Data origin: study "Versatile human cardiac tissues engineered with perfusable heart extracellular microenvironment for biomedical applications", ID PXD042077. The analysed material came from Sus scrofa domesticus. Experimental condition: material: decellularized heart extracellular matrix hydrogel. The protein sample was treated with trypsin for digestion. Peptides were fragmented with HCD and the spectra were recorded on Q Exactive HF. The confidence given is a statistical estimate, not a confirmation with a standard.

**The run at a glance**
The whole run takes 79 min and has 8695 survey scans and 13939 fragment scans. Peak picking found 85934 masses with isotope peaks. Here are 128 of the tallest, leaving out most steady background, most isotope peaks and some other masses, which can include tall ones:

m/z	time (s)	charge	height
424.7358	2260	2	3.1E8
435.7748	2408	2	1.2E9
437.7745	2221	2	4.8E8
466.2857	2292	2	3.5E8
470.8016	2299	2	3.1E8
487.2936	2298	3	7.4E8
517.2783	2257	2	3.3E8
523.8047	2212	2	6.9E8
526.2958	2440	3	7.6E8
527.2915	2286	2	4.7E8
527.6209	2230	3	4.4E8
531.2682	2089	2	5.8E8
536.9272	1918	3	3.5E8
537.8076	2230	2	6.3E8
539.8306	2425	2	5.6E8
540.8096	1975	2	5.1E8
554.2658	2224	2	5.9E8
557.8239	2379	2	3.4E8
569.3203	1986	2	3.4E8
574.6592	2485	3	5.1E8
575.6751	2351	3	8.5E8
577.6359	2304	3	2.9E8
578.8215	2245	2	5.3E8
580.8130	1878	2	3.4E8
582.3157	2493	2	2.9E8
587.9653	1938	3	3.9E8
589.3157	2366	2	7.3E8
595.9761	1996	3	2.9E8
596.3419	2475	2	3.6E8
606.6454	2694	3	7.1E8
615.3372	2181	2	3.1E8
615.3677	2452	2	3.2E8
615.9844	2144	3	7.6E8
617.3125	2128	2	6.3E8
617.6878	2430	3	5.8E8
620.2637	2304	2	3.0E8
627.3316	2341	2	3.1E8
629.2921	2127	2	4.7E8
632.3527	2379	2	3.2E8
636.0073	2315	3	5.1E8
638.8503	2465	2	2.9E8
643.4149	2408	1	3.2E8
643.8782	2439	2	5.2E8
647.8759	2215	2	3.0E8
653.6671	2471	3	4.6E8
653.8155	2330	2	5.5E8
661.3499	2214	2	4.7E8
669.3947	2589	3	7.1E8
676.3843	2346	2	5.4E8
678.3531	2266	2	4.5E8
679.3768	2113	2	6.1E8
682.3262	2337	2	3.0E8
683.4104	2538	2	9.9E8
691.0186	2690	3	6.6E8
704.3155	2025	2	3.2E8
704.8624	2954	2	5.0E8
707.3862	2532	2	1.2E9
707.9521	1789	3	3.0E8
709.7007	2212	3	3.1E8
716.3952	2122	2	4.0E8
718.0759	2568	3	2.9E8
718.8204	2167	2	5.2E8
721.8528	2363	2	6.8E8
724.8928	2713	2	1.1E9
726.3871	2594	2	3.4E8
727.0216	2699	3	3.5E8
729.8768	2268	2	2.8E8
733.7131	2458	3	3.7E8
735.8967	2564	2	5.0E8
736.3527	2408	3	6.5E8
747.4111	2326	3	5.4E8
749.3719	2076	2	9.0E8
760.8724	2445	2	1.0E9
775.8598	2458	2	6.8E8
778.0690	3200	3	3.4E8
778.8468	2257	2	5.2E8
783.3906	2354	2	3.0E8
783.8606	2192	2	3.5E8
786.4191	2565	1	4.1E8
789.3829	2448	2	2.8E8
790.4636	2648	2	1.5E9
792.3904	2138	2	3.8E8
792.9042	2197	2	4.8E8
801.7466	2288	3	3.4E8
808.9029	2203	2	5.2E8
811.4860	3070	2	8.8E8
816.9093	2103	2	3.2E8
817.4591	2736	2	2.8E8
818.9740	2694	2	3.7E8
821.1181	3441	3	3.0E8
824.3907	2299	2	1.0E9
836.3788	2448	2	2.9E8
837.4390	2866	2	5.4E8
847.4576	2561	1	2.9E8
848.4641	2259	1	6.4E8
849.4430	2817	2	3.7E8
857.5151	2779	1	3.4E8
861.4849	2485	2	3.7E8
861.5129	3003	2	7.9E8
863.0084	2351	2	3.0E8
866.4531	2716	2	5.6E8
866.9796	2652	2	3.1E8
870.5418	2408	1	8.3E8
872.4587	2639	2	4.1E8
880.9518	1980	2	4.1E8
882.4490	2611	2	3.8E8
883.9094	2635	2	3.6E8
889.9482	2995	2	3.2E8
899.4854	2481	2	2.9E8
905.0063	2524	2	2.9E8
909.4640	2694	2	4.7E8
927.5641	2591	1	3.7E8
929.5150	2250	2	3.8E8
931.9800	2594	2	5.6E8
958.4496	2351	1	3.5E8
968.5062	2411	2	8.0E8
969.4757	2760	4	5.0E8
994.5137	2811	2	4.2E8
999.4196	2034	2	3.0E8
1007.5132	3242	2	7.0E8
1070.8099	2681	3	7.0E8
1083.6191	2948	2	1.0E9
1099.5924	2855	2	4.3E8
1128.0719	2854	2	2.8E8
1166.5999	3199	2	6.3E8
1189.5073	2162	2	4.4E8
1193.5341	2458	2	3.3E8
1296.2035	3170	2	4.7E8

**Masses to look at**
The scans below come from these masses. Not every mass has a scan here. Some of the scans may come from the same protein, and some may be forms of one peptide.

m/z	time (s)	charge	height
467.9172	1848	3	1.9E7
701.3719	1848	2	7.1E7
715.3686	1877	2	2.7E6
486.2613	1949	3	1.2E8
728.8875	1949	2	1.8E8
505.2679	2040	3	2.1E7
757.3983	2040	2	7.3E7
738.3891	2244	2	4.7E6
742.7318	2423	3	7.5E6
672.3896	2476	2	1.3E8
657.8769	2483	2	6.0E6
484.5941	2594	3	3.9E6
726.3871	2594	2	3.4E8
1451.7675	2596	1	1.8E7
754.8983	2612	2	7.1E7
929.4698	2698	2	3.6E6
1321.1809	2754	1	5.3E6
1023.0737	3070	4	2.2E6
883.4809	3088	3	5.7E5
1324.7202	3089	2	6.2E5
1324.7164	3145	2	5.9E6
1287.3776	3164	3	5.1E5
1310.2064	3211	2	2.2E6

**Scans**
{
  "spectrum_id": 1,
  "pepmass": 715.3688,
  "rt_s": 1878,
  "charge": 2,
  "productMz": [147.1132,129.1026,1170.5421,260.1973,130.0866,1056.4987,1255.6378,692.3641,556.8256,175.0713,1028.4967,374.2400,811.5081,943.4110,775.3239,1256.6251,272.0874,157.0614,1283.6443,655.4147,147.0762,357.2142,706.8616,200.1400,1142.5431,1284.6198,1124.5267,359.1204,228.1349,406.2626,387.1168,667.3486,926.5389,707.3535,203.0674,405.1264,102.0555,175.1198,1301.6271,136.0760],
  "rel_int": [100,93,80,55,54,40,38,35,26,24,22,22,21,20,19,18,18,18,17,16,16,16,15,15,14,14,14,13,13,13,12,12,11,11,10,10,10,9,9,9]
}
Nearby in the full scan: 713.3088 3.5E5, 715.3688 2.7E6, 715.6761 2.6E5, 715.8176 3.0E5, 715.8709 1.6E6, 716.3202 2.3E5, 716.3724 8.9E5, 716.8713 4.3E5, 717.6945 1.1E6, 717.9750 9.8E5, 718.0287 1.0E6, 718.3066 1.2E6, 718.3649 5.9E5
Call: SSDS[+27.9949]VDRPALNLK [35%]; [+27.9949]-SSDSVDRPALNLK [25%]; S[+27.9949]SDSVDRPALNLK [15%]; SS[+27.9949]DSVDRPALNLK [15%]
Positional isomers that this scan does not fully resolve.
Annotation (best match):
y1-H2O 129.1026
y1-NH3 130.0866
a2 147.0762
y1 147.1132
b2-H2O 157.0614
b2 175.0713
int(LN-CO) 200.1400
int(SD) 203.0674
int(LN) 228.1349
y2 260.1973
b3-H2O 272.0874
y3-NH3 357.2142
y3 374.2400
b4-H2O 387.1168
b4 405.1264
y7(2+) 406.2626
y6 655.4147
precursor-NH3(2+) 706.8616
b7 775.3239
y8 926.5389
b9 943.4110
a10 1028.4967
b10 1056.4987
a11 1142.5431
b11 1170.5421

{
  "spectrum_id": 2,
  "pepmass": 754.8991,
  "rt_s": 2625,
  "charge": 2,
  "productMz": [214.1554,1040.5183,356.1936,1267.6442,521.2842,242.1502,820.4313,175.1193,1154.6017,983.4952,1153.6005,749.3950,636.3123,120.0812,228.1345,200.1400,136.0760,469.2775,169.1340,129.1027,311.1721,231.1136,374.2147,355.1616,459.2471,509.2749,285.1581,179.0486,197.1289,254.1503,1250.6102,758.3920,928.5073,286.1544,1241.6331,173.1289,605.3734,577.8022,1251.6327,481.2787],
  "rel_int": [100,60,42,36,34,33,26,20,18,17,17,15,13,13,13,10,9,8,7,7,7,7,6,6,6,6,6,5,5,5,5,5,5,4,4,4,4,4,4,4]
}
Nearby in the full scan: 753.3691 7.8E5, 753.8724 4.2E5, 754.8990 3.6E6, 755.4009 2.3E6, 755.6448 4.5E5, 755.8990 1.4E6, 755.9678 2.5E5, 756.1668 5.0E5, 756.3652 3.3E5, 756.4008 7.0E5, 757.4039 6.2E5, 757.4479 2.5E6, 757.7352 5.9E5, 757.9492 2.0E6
Call: [+57.0215]-ALNLGYALDFAQR [65%]
Annotation:
Imm-F 120.0812
Imm-Y 136.0760
y1 175.1193
int(LN-CO) 200.1400
a2 214.1554
int(LN) 228.1345
b2 242.1502
int(NLG) 285.1581
y2-NH3 286.1544
b3 356.1936
y3 374.2147
b4 469.2775
b5-NH3 509.2749
y4 521.2842
y5 636.3123
y6 749.3950
y7 820.4313
y8 983.4952
y9 1040.5183
y10 1153.6005
y10 isotope 1154.6017
y11-NH3 1250.6102
y11 1267.6442

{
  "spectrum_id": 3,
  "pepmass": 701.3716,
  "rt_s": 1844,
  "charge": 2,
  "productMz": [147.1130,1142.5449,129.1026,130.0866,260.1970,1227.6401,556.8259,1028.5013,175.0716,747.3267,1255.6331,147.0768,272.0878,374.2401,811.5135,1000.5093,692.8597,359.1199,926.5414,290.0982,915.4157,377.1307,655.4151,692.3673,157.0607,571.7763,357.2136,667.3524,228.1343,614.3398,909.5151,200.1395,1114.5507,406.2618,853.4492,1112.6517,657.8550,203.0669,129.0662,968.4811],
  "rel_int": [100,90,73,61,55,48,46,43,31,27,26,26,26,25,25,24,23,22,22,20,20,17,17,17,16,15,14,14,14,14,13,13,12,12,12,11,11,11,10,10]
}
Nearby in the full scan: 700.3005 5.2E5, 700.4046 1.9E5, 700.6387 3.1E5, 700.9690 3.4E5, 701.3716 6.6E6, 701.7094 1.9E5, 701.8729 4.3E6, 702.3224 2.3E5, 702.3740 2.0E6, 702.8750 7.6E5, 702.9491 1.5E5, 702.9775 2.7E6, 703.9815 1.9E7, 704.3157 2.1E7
Call: SSDSVDRPALNLK [99%]
Annotation:
y1-H2O 129.1026
y1-NH3 130.0866
a2 147.0768
y1 147.1130
b2-H2O 157.0607
b2 175.0716
int(LN-CO) 200.1395
int(SD) 203.0669
int(LN) 228.1343
y2 260.1970
b3-H2O 272.0878
b3 290.0982
y3-NH3 357.2136
b4-H2O 359.1199
y3 374.2401
b4 377.1307
y7(2+) 406.2618
y10(2+) 556.8259
b11(2+) 571.7763
y11(2+) 614.3398
y6 655.4151
y12(2+) 657.8550
precursor-H2O(2+) 692.3673
precursor-NH3(2+) 692.8597
b7 747.3267
y7 811.5135
y8-NH3 909.5151
b9 915.4157
y8 926.5414
a10 1000.5093
b10 1028.5013
y10 1112.6517
a11 1114.5507
b11 1142.5449
a12 1227.6401
b12 1255.6331

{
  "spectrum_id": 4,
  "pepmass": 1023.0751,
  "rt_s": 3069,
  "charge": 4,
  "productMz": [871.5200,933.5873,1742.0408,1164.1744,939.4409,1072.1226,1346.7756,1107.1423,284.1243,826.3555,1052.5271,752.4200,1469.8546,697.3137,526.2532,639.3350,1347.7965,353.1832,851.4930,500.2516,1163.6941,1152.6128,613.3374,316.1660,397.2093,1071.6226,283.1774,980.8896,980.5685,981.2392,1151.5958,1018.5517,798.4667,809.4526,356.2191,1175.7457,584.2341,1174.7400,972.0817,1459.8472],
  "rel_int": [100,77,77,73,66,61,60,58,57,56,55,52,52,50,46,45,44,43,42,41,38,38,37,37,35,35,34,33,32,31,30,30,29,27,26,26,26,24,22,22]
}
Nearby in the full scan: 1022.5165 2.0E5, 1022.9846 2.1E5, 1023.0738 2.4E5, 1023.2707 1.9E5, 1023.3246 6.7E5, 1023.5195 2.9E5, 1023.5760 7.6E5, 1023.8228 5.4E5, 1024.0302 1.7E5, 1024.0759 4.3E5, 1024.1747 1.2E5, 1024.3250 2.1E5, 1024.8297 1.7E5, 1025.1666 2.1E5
Call: NADPGELELIVPSPAFILAAESLPK[+57.0215]IGDLQPHIVNLLK [40%]
Annotation:
int(PK[+57.0215]) 283.1774
int(ADP) 284.1243
int(PAF) 316.1660
int(PSPA) 353.1832
int(LEL) 356.2191
int(PGEL) 397.2093
int(PSPAF) 500.2516
int(PGELE) 526.2532
b6 584.2341
int(PSPAFI) 613.3374
int(PGELEL) 639.3350
b7 697.3137
b8 826.3555
y15(2+) 871.5200
y8 933.5873
b9 939.4409
precursor-H2O(4+) 1018.5517
b10 1052.5271
y19(2+) 1071.6226
y19(2+) isotope 1072.1226
y20(2+) 1107.1423
b11 1151.5958
y21(2+) 1163.6941
y10 1174.7400
y10 isotope 1175.7457
y12 1346.7756
y13 1459.8472
y27(2+) 1469.8546
y15 1742.0408

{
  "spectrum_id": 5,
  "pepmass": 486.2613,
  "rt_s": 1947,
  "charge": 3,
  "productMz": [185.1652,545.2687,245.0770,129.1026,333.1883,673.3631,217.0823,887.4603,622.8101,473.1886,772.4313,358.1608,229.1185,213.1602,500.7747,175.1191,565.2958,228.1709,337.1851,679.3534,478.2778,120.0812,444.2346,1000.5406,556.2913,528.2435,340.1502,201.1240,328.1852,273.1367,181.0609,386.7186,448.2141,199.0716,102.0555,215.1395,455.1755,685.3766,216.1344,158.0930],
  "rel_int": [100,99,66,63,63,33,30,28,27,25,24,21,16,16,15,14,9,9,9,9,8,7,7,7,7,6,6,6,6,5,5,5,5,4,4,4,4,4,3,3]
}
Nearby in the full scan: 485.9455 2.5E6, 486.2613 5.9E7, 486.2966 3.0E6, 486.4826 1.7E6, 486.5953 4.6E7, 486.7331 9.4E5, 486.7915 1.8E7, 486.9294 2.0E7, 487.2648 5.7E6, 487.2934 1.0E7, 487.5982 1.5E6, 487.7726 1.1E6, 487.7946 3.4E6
Call: VIDELDVKPDGTR [99%]
Annotation:
Imm-E 102.0555
y1-NH3 158.0930
y1 175.1191
a2 185.1652
int(ID-CO) 201.1240
b2 213.1602
int(DE-CO) 217.0823
int(VK) 228.1709
int(ID) 229.1185
int(DE) 245.0770
y5(2+) 273.1367
b3 328.1852
y3 333.1883
y6(2+) 337.1851
int(IDE-H2O) 340.1502
int(IDE) 358.1608
y7(2+) 386.7186
y8(2+) 444.2346
y4 448.2141
int(DELD) 473.1886
y9(2+) 500.7747
y5-NH3 528.2435
y5 545.2687
y10-H2O(2+) 556.2913
y10(2+) 565.2958
y11(2+) 622.8101
y6 673.3631
y12(2+) 679.3534
y7 772.4313
y8 887.4603
y9 1000.5406

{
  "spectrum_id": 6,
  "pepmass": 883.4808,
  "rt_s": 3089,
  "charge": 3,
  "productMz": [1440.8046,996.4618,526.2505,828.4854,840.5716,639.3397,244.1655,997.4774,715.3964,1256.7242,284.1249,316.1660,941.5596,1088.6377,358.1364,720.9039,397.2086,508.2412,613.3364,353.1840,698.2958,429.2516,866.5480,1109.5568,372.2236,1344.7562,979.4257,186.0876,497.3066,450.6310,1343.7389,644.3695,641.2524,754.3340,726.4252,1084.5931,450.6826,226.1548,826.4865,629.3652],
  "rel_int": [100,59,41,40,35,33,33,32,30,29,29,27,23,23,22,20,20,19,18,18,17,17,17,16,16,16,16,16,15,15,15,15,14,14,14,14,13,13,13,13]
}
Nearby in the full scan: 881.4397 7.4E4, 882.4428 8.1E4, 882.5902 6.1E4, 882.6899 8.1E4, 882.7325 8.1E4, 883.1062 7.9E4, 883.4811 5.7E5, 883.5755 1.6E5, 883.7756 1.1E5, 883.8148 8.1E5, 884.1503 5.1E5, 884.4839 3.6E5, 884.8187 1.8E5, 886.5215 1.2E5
Call: [+57.0215]-NADPGELELIVPSPAFILAAESLPK [55%]; NAD[+57.0215]PGELELIVPSPAFILAAESLPK [15%]
Positional isomers that this scan does not fully resolve.
Annotation (best match):
y2-H2O 226.1548
y2 244.1655
int(ADP) 284.1249
int(PAF) 316.1660
int(PSPA) 353.1840
b3 358.1364
int(PGEL) 397.2086
int(PAFI) 429.2516
int(PGELE) 526.2505
int(PSPAFI) 613.3364
b6 641.2524
y6 644.3695
y7 715.3964
y14(2+) 720.9039
b7 754.3340
y8 828.4854
y9 941.5596
b9-NH3 979.4257
b9 996.4618
y10 1088.6377
b10 1109.5568
y12 1256.7242
y13 1343.7389
y14 1440.8046

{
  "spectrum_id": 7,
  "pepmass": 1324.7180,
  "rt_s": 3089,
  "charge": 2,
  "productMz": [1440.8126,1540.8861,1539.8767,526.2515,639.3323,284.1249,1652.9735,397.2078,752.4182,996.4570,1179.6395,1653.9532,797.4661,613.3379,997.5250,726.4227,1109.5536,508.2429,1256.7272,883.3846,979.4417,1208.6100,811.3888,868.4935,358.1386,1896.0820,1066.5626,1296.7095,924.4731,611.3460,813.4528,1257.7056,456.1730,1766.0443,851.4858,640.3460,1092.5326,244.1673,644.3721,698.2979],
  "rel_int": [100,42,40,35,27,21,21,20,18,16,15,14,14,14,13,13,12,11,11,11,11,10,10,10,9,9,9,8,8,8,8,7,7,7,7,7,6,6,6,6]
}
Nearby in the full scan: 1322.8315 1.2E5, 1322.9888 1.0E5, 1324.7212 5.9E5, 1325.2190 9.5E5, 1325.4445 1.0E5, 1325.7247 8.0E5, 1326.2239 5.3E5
Call: [+57.0215]-NADPGELELIVPSPAFILAAESLPK [25%]; NAD[+57.0215]PGELELIVPSPAFILAAESLPK [15%]
Positional isomers that this scan does not fully resolve.
Annotation (best match):
y2 244.1673
int(ADP) 284.1249
b3 358.1386
int(PGEL) 397.2078
int(PGELE) 526.2515
int(PSPAFI) 613.3379
y6 644.3721
b8 883.3846
b9-NH3 979.4417
b9 996.4570
b10-NH3 1092.5326
b10 1109.5536
b11 1208.6100
y12 1256.7272
y14 1440.8126
y15 1539.8767
y15 isotope 1540.8861
y16 1652.9735
y17 1766.0443

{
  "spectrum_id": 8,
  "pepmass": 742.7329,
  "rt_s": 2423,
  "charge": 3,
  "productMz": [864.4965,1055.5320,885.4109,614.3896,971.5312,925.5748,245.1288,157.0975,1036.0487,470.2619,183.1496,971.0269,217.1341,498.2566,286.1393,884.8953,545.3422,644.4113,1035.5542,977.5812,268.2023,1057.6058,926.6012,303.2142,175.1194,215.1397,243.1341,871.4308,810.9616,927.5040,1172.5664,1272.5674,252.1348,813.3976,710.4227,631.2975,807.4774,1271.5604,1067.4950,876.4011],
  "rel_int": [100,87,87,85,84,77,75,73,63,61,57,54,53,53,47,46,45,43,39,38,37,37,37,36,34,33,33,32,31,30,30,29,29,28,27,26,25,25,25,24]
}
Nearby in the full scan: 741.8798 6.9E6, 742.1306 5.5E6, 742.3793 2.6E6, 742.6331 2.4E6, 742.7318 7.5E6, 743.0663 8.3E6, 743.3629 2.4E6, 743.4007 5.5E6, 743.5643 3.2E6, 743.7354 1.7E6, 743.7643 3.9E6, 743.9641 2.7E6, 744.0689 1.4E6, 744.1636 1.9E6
Call: [+43.0058]-IESSFAEHQTKPEILNLVK [35%]
Annotation:
b1 157.0975
b2 286.1393
y12(2+) 710.4227
y8 925.5748
y16(2+) 927.5040
y17(2+) 971.0269
y17(2+) isotope 971.5312
y18(2+) 1035.5542
y18(2+) isotope 1036.0487

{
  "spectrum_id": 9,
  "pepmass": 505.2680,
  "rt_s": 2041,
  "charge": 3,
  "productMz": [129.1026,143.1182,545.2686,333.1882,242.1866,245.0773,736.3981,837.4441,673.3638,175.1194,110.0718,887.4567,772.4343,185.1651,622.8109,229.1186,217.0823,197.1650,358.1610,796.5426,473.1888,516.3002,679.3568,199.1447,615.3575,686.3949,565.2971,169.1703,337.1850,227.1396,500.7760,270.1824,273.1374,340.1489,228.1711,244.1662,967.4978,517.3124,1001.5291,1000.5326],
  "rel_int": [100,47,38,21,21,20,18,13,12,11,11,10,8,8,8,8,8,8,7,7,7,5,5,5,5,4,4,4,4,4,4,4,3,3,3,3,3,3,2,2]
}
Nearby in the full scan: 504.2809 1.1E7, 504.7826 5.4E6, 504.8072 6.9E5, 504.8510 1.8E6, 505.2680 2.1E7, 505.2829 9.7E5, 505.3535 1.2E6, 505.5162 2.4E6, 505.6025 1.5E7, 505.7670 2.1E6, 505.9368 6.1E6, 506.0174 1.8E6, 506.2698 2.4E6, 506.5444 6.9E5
Relative to scan 5, the neutral mass is about 57.02 Da heavier. The peaks in common include that scan's y6, y6(2+), y7, y8, y9(2+), y10(2+), y11(2+) and y12(2+). Moved by the same mass: scan 5's b2 to 270.1824.
Call: [+57.0215]-VIDELDVKPDGTR [85%]
Annotation:
a1 129.1026
y1 175.1194
int(DE-CO) 217.0823
int(VK) 228.1711
int(ID) 229.1186
a2 242.1866
int(DE) 245.0773
b2 270.1824
y5(2+) 273.1374
y3 333.1882
y6(2+) 337.1850
int(IDE-H2O) 340.1489
int(IDE) 358.1610
int(DELD) 473.1888
y9(2+) 500.7760
y5 545.2686
y10(2+) 565.2971
y11(2+) 622.8109
y6 673.3638
y12(2+) 679.3568
y7 772.4343
y8 887.4567

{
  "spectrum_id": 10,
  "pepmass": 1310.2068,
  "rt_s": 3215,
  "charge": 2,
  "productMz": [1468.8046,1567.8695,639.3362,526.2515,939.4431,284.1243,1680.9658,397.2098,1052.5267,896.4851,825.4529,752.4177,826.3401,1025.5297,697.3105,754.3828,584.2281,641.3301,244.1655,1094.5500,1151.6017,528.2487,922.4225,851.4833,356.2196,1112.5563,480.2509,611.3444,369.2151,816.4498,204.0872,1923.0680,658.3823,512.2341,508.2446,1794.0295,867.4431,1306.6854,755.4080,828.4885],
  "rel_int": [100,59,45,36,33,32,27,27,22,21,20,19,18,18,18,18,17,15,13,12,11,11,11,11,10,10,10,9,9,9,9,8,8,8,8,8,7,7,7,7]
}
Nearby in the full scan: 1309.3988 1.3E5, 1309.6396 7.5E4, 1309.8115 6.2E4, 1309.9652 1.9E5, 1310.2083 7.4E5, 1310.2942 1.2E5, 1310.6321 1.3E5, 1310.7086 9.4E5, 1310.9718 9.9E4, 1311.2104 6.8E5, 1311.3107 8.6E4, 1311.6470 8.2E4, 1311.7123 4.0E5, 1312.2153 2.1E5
Call: NADPGELELIVPS[+27.9949]PAFILAAESLPK [35%]
Annotation:
y2 244.1655
int(ADP) 284.1243
int(LEL) 356.2196
int(PGEL) 397.2098
int(PGELE) 526.2515
int(PS[+27.9949]PAF) 528.2487
b6 584.2281
int(PGELEL) 639.3362
int(PS[+27.9949]PAFI) 641.3301
b7 697.3105
y8 828.4885
b9-NH3 922.4225
b9 939.4431
b10 1052.5267
b11 1151.6017
y14 1468.8046
y15 1567.8695
y16 1680.9658
y17 1794.0295
y18 1923.0680

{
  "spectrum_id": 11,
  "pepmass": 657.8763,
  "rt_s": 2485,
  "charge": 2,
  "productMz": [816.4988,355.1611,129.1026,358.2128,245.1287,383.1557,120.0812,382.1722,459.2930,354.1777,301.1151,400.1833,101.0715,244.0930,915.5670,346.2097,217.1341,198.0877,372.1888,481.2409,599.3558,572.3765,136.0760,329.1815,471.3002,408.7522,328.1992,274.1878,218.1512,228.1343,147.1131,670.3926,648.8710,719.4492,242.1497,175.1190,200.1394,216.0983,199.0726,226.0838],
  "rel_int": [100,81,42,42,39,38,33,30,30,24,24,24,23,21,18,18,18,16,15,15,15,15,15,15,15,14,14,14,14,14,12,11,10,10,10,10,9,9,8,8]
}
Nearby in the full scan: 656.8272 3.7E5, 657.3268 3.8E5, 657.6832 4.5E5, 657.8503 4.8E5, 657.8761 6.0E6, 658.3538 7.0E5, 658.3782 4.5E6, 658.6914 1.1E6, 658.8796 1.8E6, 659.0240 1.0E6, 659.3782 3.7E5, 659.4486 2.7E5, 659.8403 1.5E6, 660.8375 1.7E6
Call: QS[+27.9949]GVVPFILQAK [65%]; [+27.9949]-QSGVVPFILQAK [10%]
Positional isomers that this scan does not fully resolve.
Annotation (best match):
a1 101.0715
Imm-F 120.0812
y1-H2O 129.1026
y1 147.1131
y2-H2O 200.1394
a2 216.0983
int(PF-CO) 217.1341
y2 218.1512
b2-H2O 226.0838
int(LQ) 242.1497
b2 244.0930
int(PF) 245.1287
b3 301.1151
y3-H2O 328.1992
y3-NH3 329.1815
y3 346.2097
int(PFI) 358.2128
a4 372.1888
b4-H2O 382.1722
b4-NH3 383.1557
b4 400.1833
y7(2+) 408.7522
y4 459.2930
int(PFIL) 471.3002
b5-H2O 481.2409
y5 572.3765
int(PFILQ) 599.3558
precursor-H2O(2+) 648.8710
int(PFILQA) 670.3926
y6 719.4492
y7 816.4988
y8 915.5670

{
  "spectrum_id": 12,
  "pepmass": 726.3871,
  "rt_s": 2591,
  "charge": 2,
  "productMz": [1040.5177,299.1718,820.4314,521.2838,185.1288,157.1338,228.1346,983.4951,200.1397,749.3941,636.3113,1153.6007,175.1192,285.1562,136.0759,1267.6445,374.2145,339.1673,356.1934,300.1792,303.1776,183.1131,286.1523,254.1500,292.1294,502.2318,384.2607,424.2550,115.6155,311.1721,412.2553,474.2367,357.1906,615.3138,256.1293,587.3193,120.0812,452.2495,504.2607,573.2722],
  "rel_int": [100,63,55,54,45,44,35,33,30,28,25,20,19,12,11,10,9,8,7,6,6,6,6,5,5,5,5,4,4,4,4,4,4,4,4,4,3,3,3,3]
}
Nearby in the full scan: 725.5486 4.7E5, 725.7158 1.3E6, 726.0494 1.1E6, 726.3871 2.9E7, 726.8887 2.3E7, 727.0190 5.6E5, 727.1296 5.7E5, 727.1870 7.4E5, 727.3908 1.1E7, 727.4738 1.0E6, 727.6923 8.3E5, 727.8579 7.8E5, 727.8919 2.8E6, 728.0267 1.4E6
Call: ALNLGYALDFAQR [99%]
Annotation:
Imm-F 120.0812
Imm-Y 136.0759
a2 157.1338
y1 175.1192
b2 185.1288
int(LN-CO) 200.1397
int(LN) 228.1346
int(NLG) 285.1562
y2-NH3 286.1523
int(GYA) 292.1294
b3 299.1718
y2 303.1776
y3-NH3 357.1906
y3 374.2145
a4 384.2607
b4 412.2553
b5-NH3 452.2495
y4-NH3 504.2607
y4 521.2838
b6-NH3 615.3138
y5 636.3113
y6 749.3941
y7 820.4314
y8 983.4951
y9 1040.5177
y10 1153.6007
y11 1267.6445

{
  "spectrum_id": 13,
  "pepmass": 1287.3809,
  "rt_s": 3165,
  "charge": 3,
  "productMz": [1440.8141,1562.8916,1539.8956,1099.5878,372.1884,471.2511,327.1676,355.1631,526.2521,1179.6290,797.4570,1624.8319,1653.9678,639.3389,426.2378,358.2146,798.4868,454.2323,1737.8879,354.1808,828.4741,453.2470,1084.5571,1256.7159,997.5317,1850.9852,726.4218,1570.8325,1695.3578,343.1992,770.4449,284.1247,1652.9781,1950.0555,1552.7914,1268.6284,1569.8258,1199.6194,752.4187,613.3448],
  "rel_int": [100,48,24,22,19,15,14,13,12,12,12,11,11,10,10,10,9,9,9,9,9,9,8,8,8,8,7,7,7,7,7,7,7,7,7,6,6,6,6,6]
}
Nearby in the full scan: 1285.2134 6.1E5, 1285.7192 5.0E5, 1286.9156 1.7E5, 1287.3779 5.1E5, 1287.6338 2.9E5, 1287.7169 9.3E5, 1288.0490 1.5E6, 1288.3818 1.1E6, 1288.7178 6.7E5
Call: QSGVVPFILQAKN[+0.9840]ADPGELELIVPSPAFILAAESLPK [45%]; QSGVVPFILQ[+0.9840]AKNADPGELELIVPSPAFILAAESLPK [10%]
Annotation (best match):
int(ADP) 284.1247
int(SGVV) 343.1992
b4-H2O 354.1808
b4-NH3 355.1631
int(PFI) 358.2146
b4 372.1884
b5-H2O 453.2470
b5-NH3 454.2323
b5 471.2511
int(PGELE) 526.2521
int(PGELEL) 639.3389
y15(2+) 770.4449
b8 828.4741
y12 1256.7159
y14 1440.8141
y15 1539.8956
b15-NH3 1552.7914
b15 1569.8258
b15 isotope 1570.8325
y16 1652.9781
y16 isotope 1653.9678

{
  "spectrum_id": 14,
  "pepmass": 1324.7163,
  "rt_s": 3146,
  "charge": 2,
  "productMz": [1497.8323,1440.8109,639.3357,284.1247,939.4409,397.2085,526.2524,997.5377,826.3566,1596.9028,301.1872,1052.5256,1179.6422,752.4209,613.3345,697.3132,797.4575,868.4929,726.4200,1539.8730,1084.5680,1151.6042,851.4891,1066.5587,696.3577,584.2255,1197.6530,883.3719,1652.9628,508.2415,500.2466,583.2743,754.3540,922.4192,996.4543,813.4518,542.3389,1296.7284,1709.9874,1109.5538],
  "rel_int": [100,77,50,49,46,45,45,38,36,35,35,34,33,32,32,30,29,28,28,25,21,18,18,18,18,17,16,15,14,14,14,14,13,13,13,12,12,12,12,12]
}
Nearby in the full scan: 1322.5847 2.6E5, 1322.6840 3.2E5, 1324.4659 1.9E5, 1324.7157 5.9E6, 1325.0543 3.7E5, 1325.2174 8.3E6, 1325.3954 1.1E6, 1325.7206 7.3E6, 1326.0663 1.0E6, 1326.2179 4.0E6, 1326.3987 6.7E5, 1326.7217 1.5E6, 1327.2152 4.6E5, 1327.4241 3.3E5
Call: NADPGELELIVPSPAFILAAESLPK[+57.0215] [25%]; NADPGELELIVPSPAFILAAE[+57.0215]SLPK [5%]
Positional isomers that this scan does not fully resolve.
Annotation (best match):
int(ADP) 284.1247
y2 301.1872
int(PGEL) 397.2085
int(PSPAF) 500.2466
int(PGELE) 526.2524
b6 584.2255
int(PSPAFI) 613.3345
int(PGELEL) 639.3357
b7 697.3132
b8 826.3566
b9-NH3 922.4192
b9 939.4409
b10 1052.5256
b11 1151.6042
y12-NH3 1296.7284
y14 1497.8323
y15 1596.9028
y16 1709.9874

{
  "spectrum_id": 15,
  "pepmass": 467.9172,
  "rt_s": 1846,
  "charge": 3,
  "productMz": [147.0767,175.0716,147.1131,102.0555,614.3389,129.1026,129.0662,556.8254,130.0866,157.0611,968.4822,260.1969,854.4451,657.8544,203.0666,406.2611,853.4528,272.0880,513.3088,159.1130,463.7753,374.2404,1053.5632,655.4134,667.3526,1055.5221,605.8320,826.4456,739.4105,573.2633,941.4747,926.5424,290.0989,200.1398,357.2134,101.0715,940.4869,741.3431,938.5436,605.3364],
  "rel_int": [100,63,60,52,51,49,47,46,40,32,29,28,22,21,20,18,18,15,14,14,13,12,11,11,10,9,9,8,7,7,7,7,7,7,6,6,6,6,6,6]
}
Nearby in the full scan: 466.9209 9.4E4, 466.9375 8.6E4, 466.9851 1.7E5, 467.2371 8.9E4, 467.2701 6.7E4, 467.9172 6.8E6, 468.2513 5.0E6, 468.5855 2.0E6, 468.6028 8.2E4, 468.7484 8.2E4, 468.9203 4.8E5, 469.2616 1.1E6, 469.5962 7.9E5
The same neutral mass as scan 3, in a different charge state and at about the same time. The peaks in common include scan 3's y2, y3, y6, y7(2+), y8, y10(2+), y11(2+) and y12(2+).
Call: SSDSVDRPALNLK [99%]
Annotation:
y1-H2O 129.1026
y1-NH3 130.0866
a2 147.0767
y1 147.1131
b2-H2O 157.0611
b2 175.0716
int(SD) 203.0666
y2 260.1969
b3-H2O 272.0880
b3 290.0989
y3-NH3 357.2134
y3 374.2404
y7(2+) 406.2611
y8(2+) 463.7753
y9(2+) 513.3088
y10(2+) 556.8254
y11-H2O(2+) 605.3364
y11(2+) 614.3389
y6 655.4134
y12(2+) 657.8544
y8 926.5424

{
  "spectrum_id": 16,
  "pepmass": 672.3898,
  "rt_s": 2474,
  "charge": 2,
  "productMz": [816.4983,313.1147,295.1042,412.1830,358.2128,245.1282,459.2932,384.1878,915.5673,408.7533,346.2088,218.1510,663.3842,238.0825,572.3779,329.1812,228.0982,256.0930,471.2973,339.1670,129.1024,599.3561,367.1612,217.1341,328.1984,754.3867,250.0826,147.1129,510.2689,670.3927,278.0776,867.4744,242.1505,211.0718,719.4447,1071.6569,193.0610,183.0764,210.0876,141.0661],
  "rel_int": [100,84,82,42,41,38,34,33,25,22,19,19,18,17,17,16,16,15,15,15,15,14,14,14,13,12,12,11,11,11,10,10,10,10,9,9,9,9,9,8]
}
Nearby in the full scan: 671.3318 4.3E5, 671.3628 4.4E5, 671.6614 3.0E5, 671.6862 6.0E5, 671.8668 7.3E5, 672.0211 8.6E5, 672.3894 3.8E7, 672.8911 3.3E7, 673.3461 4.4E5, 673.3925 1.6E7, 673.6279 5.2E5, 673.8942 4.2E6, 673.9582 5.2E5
Call: unidentified

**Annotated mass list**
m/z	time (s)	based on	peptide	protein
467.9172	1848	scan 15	SSDSVDRPALNLK	COL6A3
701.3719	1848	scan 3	SSDSVDRPALNLK	COL6A3
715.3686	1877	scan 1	SSDS[+27.9949]VDRPALNLK (site uncertain)	COL6A3
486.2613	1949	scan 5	VIDELDVKPDGTR	COL6A3
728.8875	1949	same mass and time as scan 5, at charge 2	VIDELDVKPDGTR	COL6A3
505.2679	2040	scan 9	[+57.0215]-VIDELDVKPDGTR	COL6A3
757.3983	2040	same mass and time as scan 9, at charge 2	[+57.0215]-VIDELDVKPDGTR	COL6A3
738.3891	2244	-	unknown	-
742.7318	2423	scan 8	[+43.0058]-IESSFAEHQTKPEILNLVK (only a guess)	COL6A3, if the peptide is right
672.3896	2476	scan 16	unknown	-
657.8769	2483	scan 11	QS[+27.9949]GVVPFILQAK (uncertain)	COL6A3, if the peptide is right
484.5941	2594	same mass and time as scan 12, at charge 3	ALNLGYALDFAQR	COL6A3
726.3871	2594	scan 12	ALNLGYALDFAQR	COL6A3
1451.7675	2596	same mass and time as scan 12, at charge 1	ALNLGYALDFAQR	COL6A3
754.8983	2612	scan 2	[+57.0215]-ALNLGYALDFAQR (uncertain)	COL6A3, if the peptide is right
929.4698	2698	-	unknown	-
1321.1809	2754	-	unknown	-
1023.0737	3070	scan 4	NADPGELELIVPSPAFILAAESLPK[+57.0215]IGDLQPHIVNLLK (only a guess)	COL6A3, if the peptide is right
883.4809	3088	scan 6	[+57.0215]-NADPGELELIVPSPAFILAAESLPK (uncertain)	COL6A3, if the peptide is right
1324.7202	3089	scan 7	[+57.0215]-NADPGELELIVPSPAFILAAESLPK (only a guess)	COL6A3, if the peptide is right
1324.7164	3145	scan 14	NADPGELELIVPSPAFILAAESLPK[+57.0215] (only a guess)	COL6A3, if the peptide is right
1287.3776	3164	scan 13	QSGVVPFILQAKN[+0.9840]ADPGELELIVPSPAFILAAESLPK (only a guess)	COL6A3, if the peptide is right
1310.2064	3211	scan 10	NADPGELELIVPS[+27.9949]PAFILAAESLPK (only a guess)	COL6A3, if the peptide is right

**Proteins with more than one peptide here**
- Scans 1, 3, 5, 9, 12 and 15: 3 peptides of Collagen alpha-3(VI) chain (COL6A3, A0A8D0XST9). These scans cover residues 861-873, 912-924 and 951-963 of its 3191 residues. Scans 2, 4, 6, 7, 8, 10, 11, 13 and 14 may belong here too.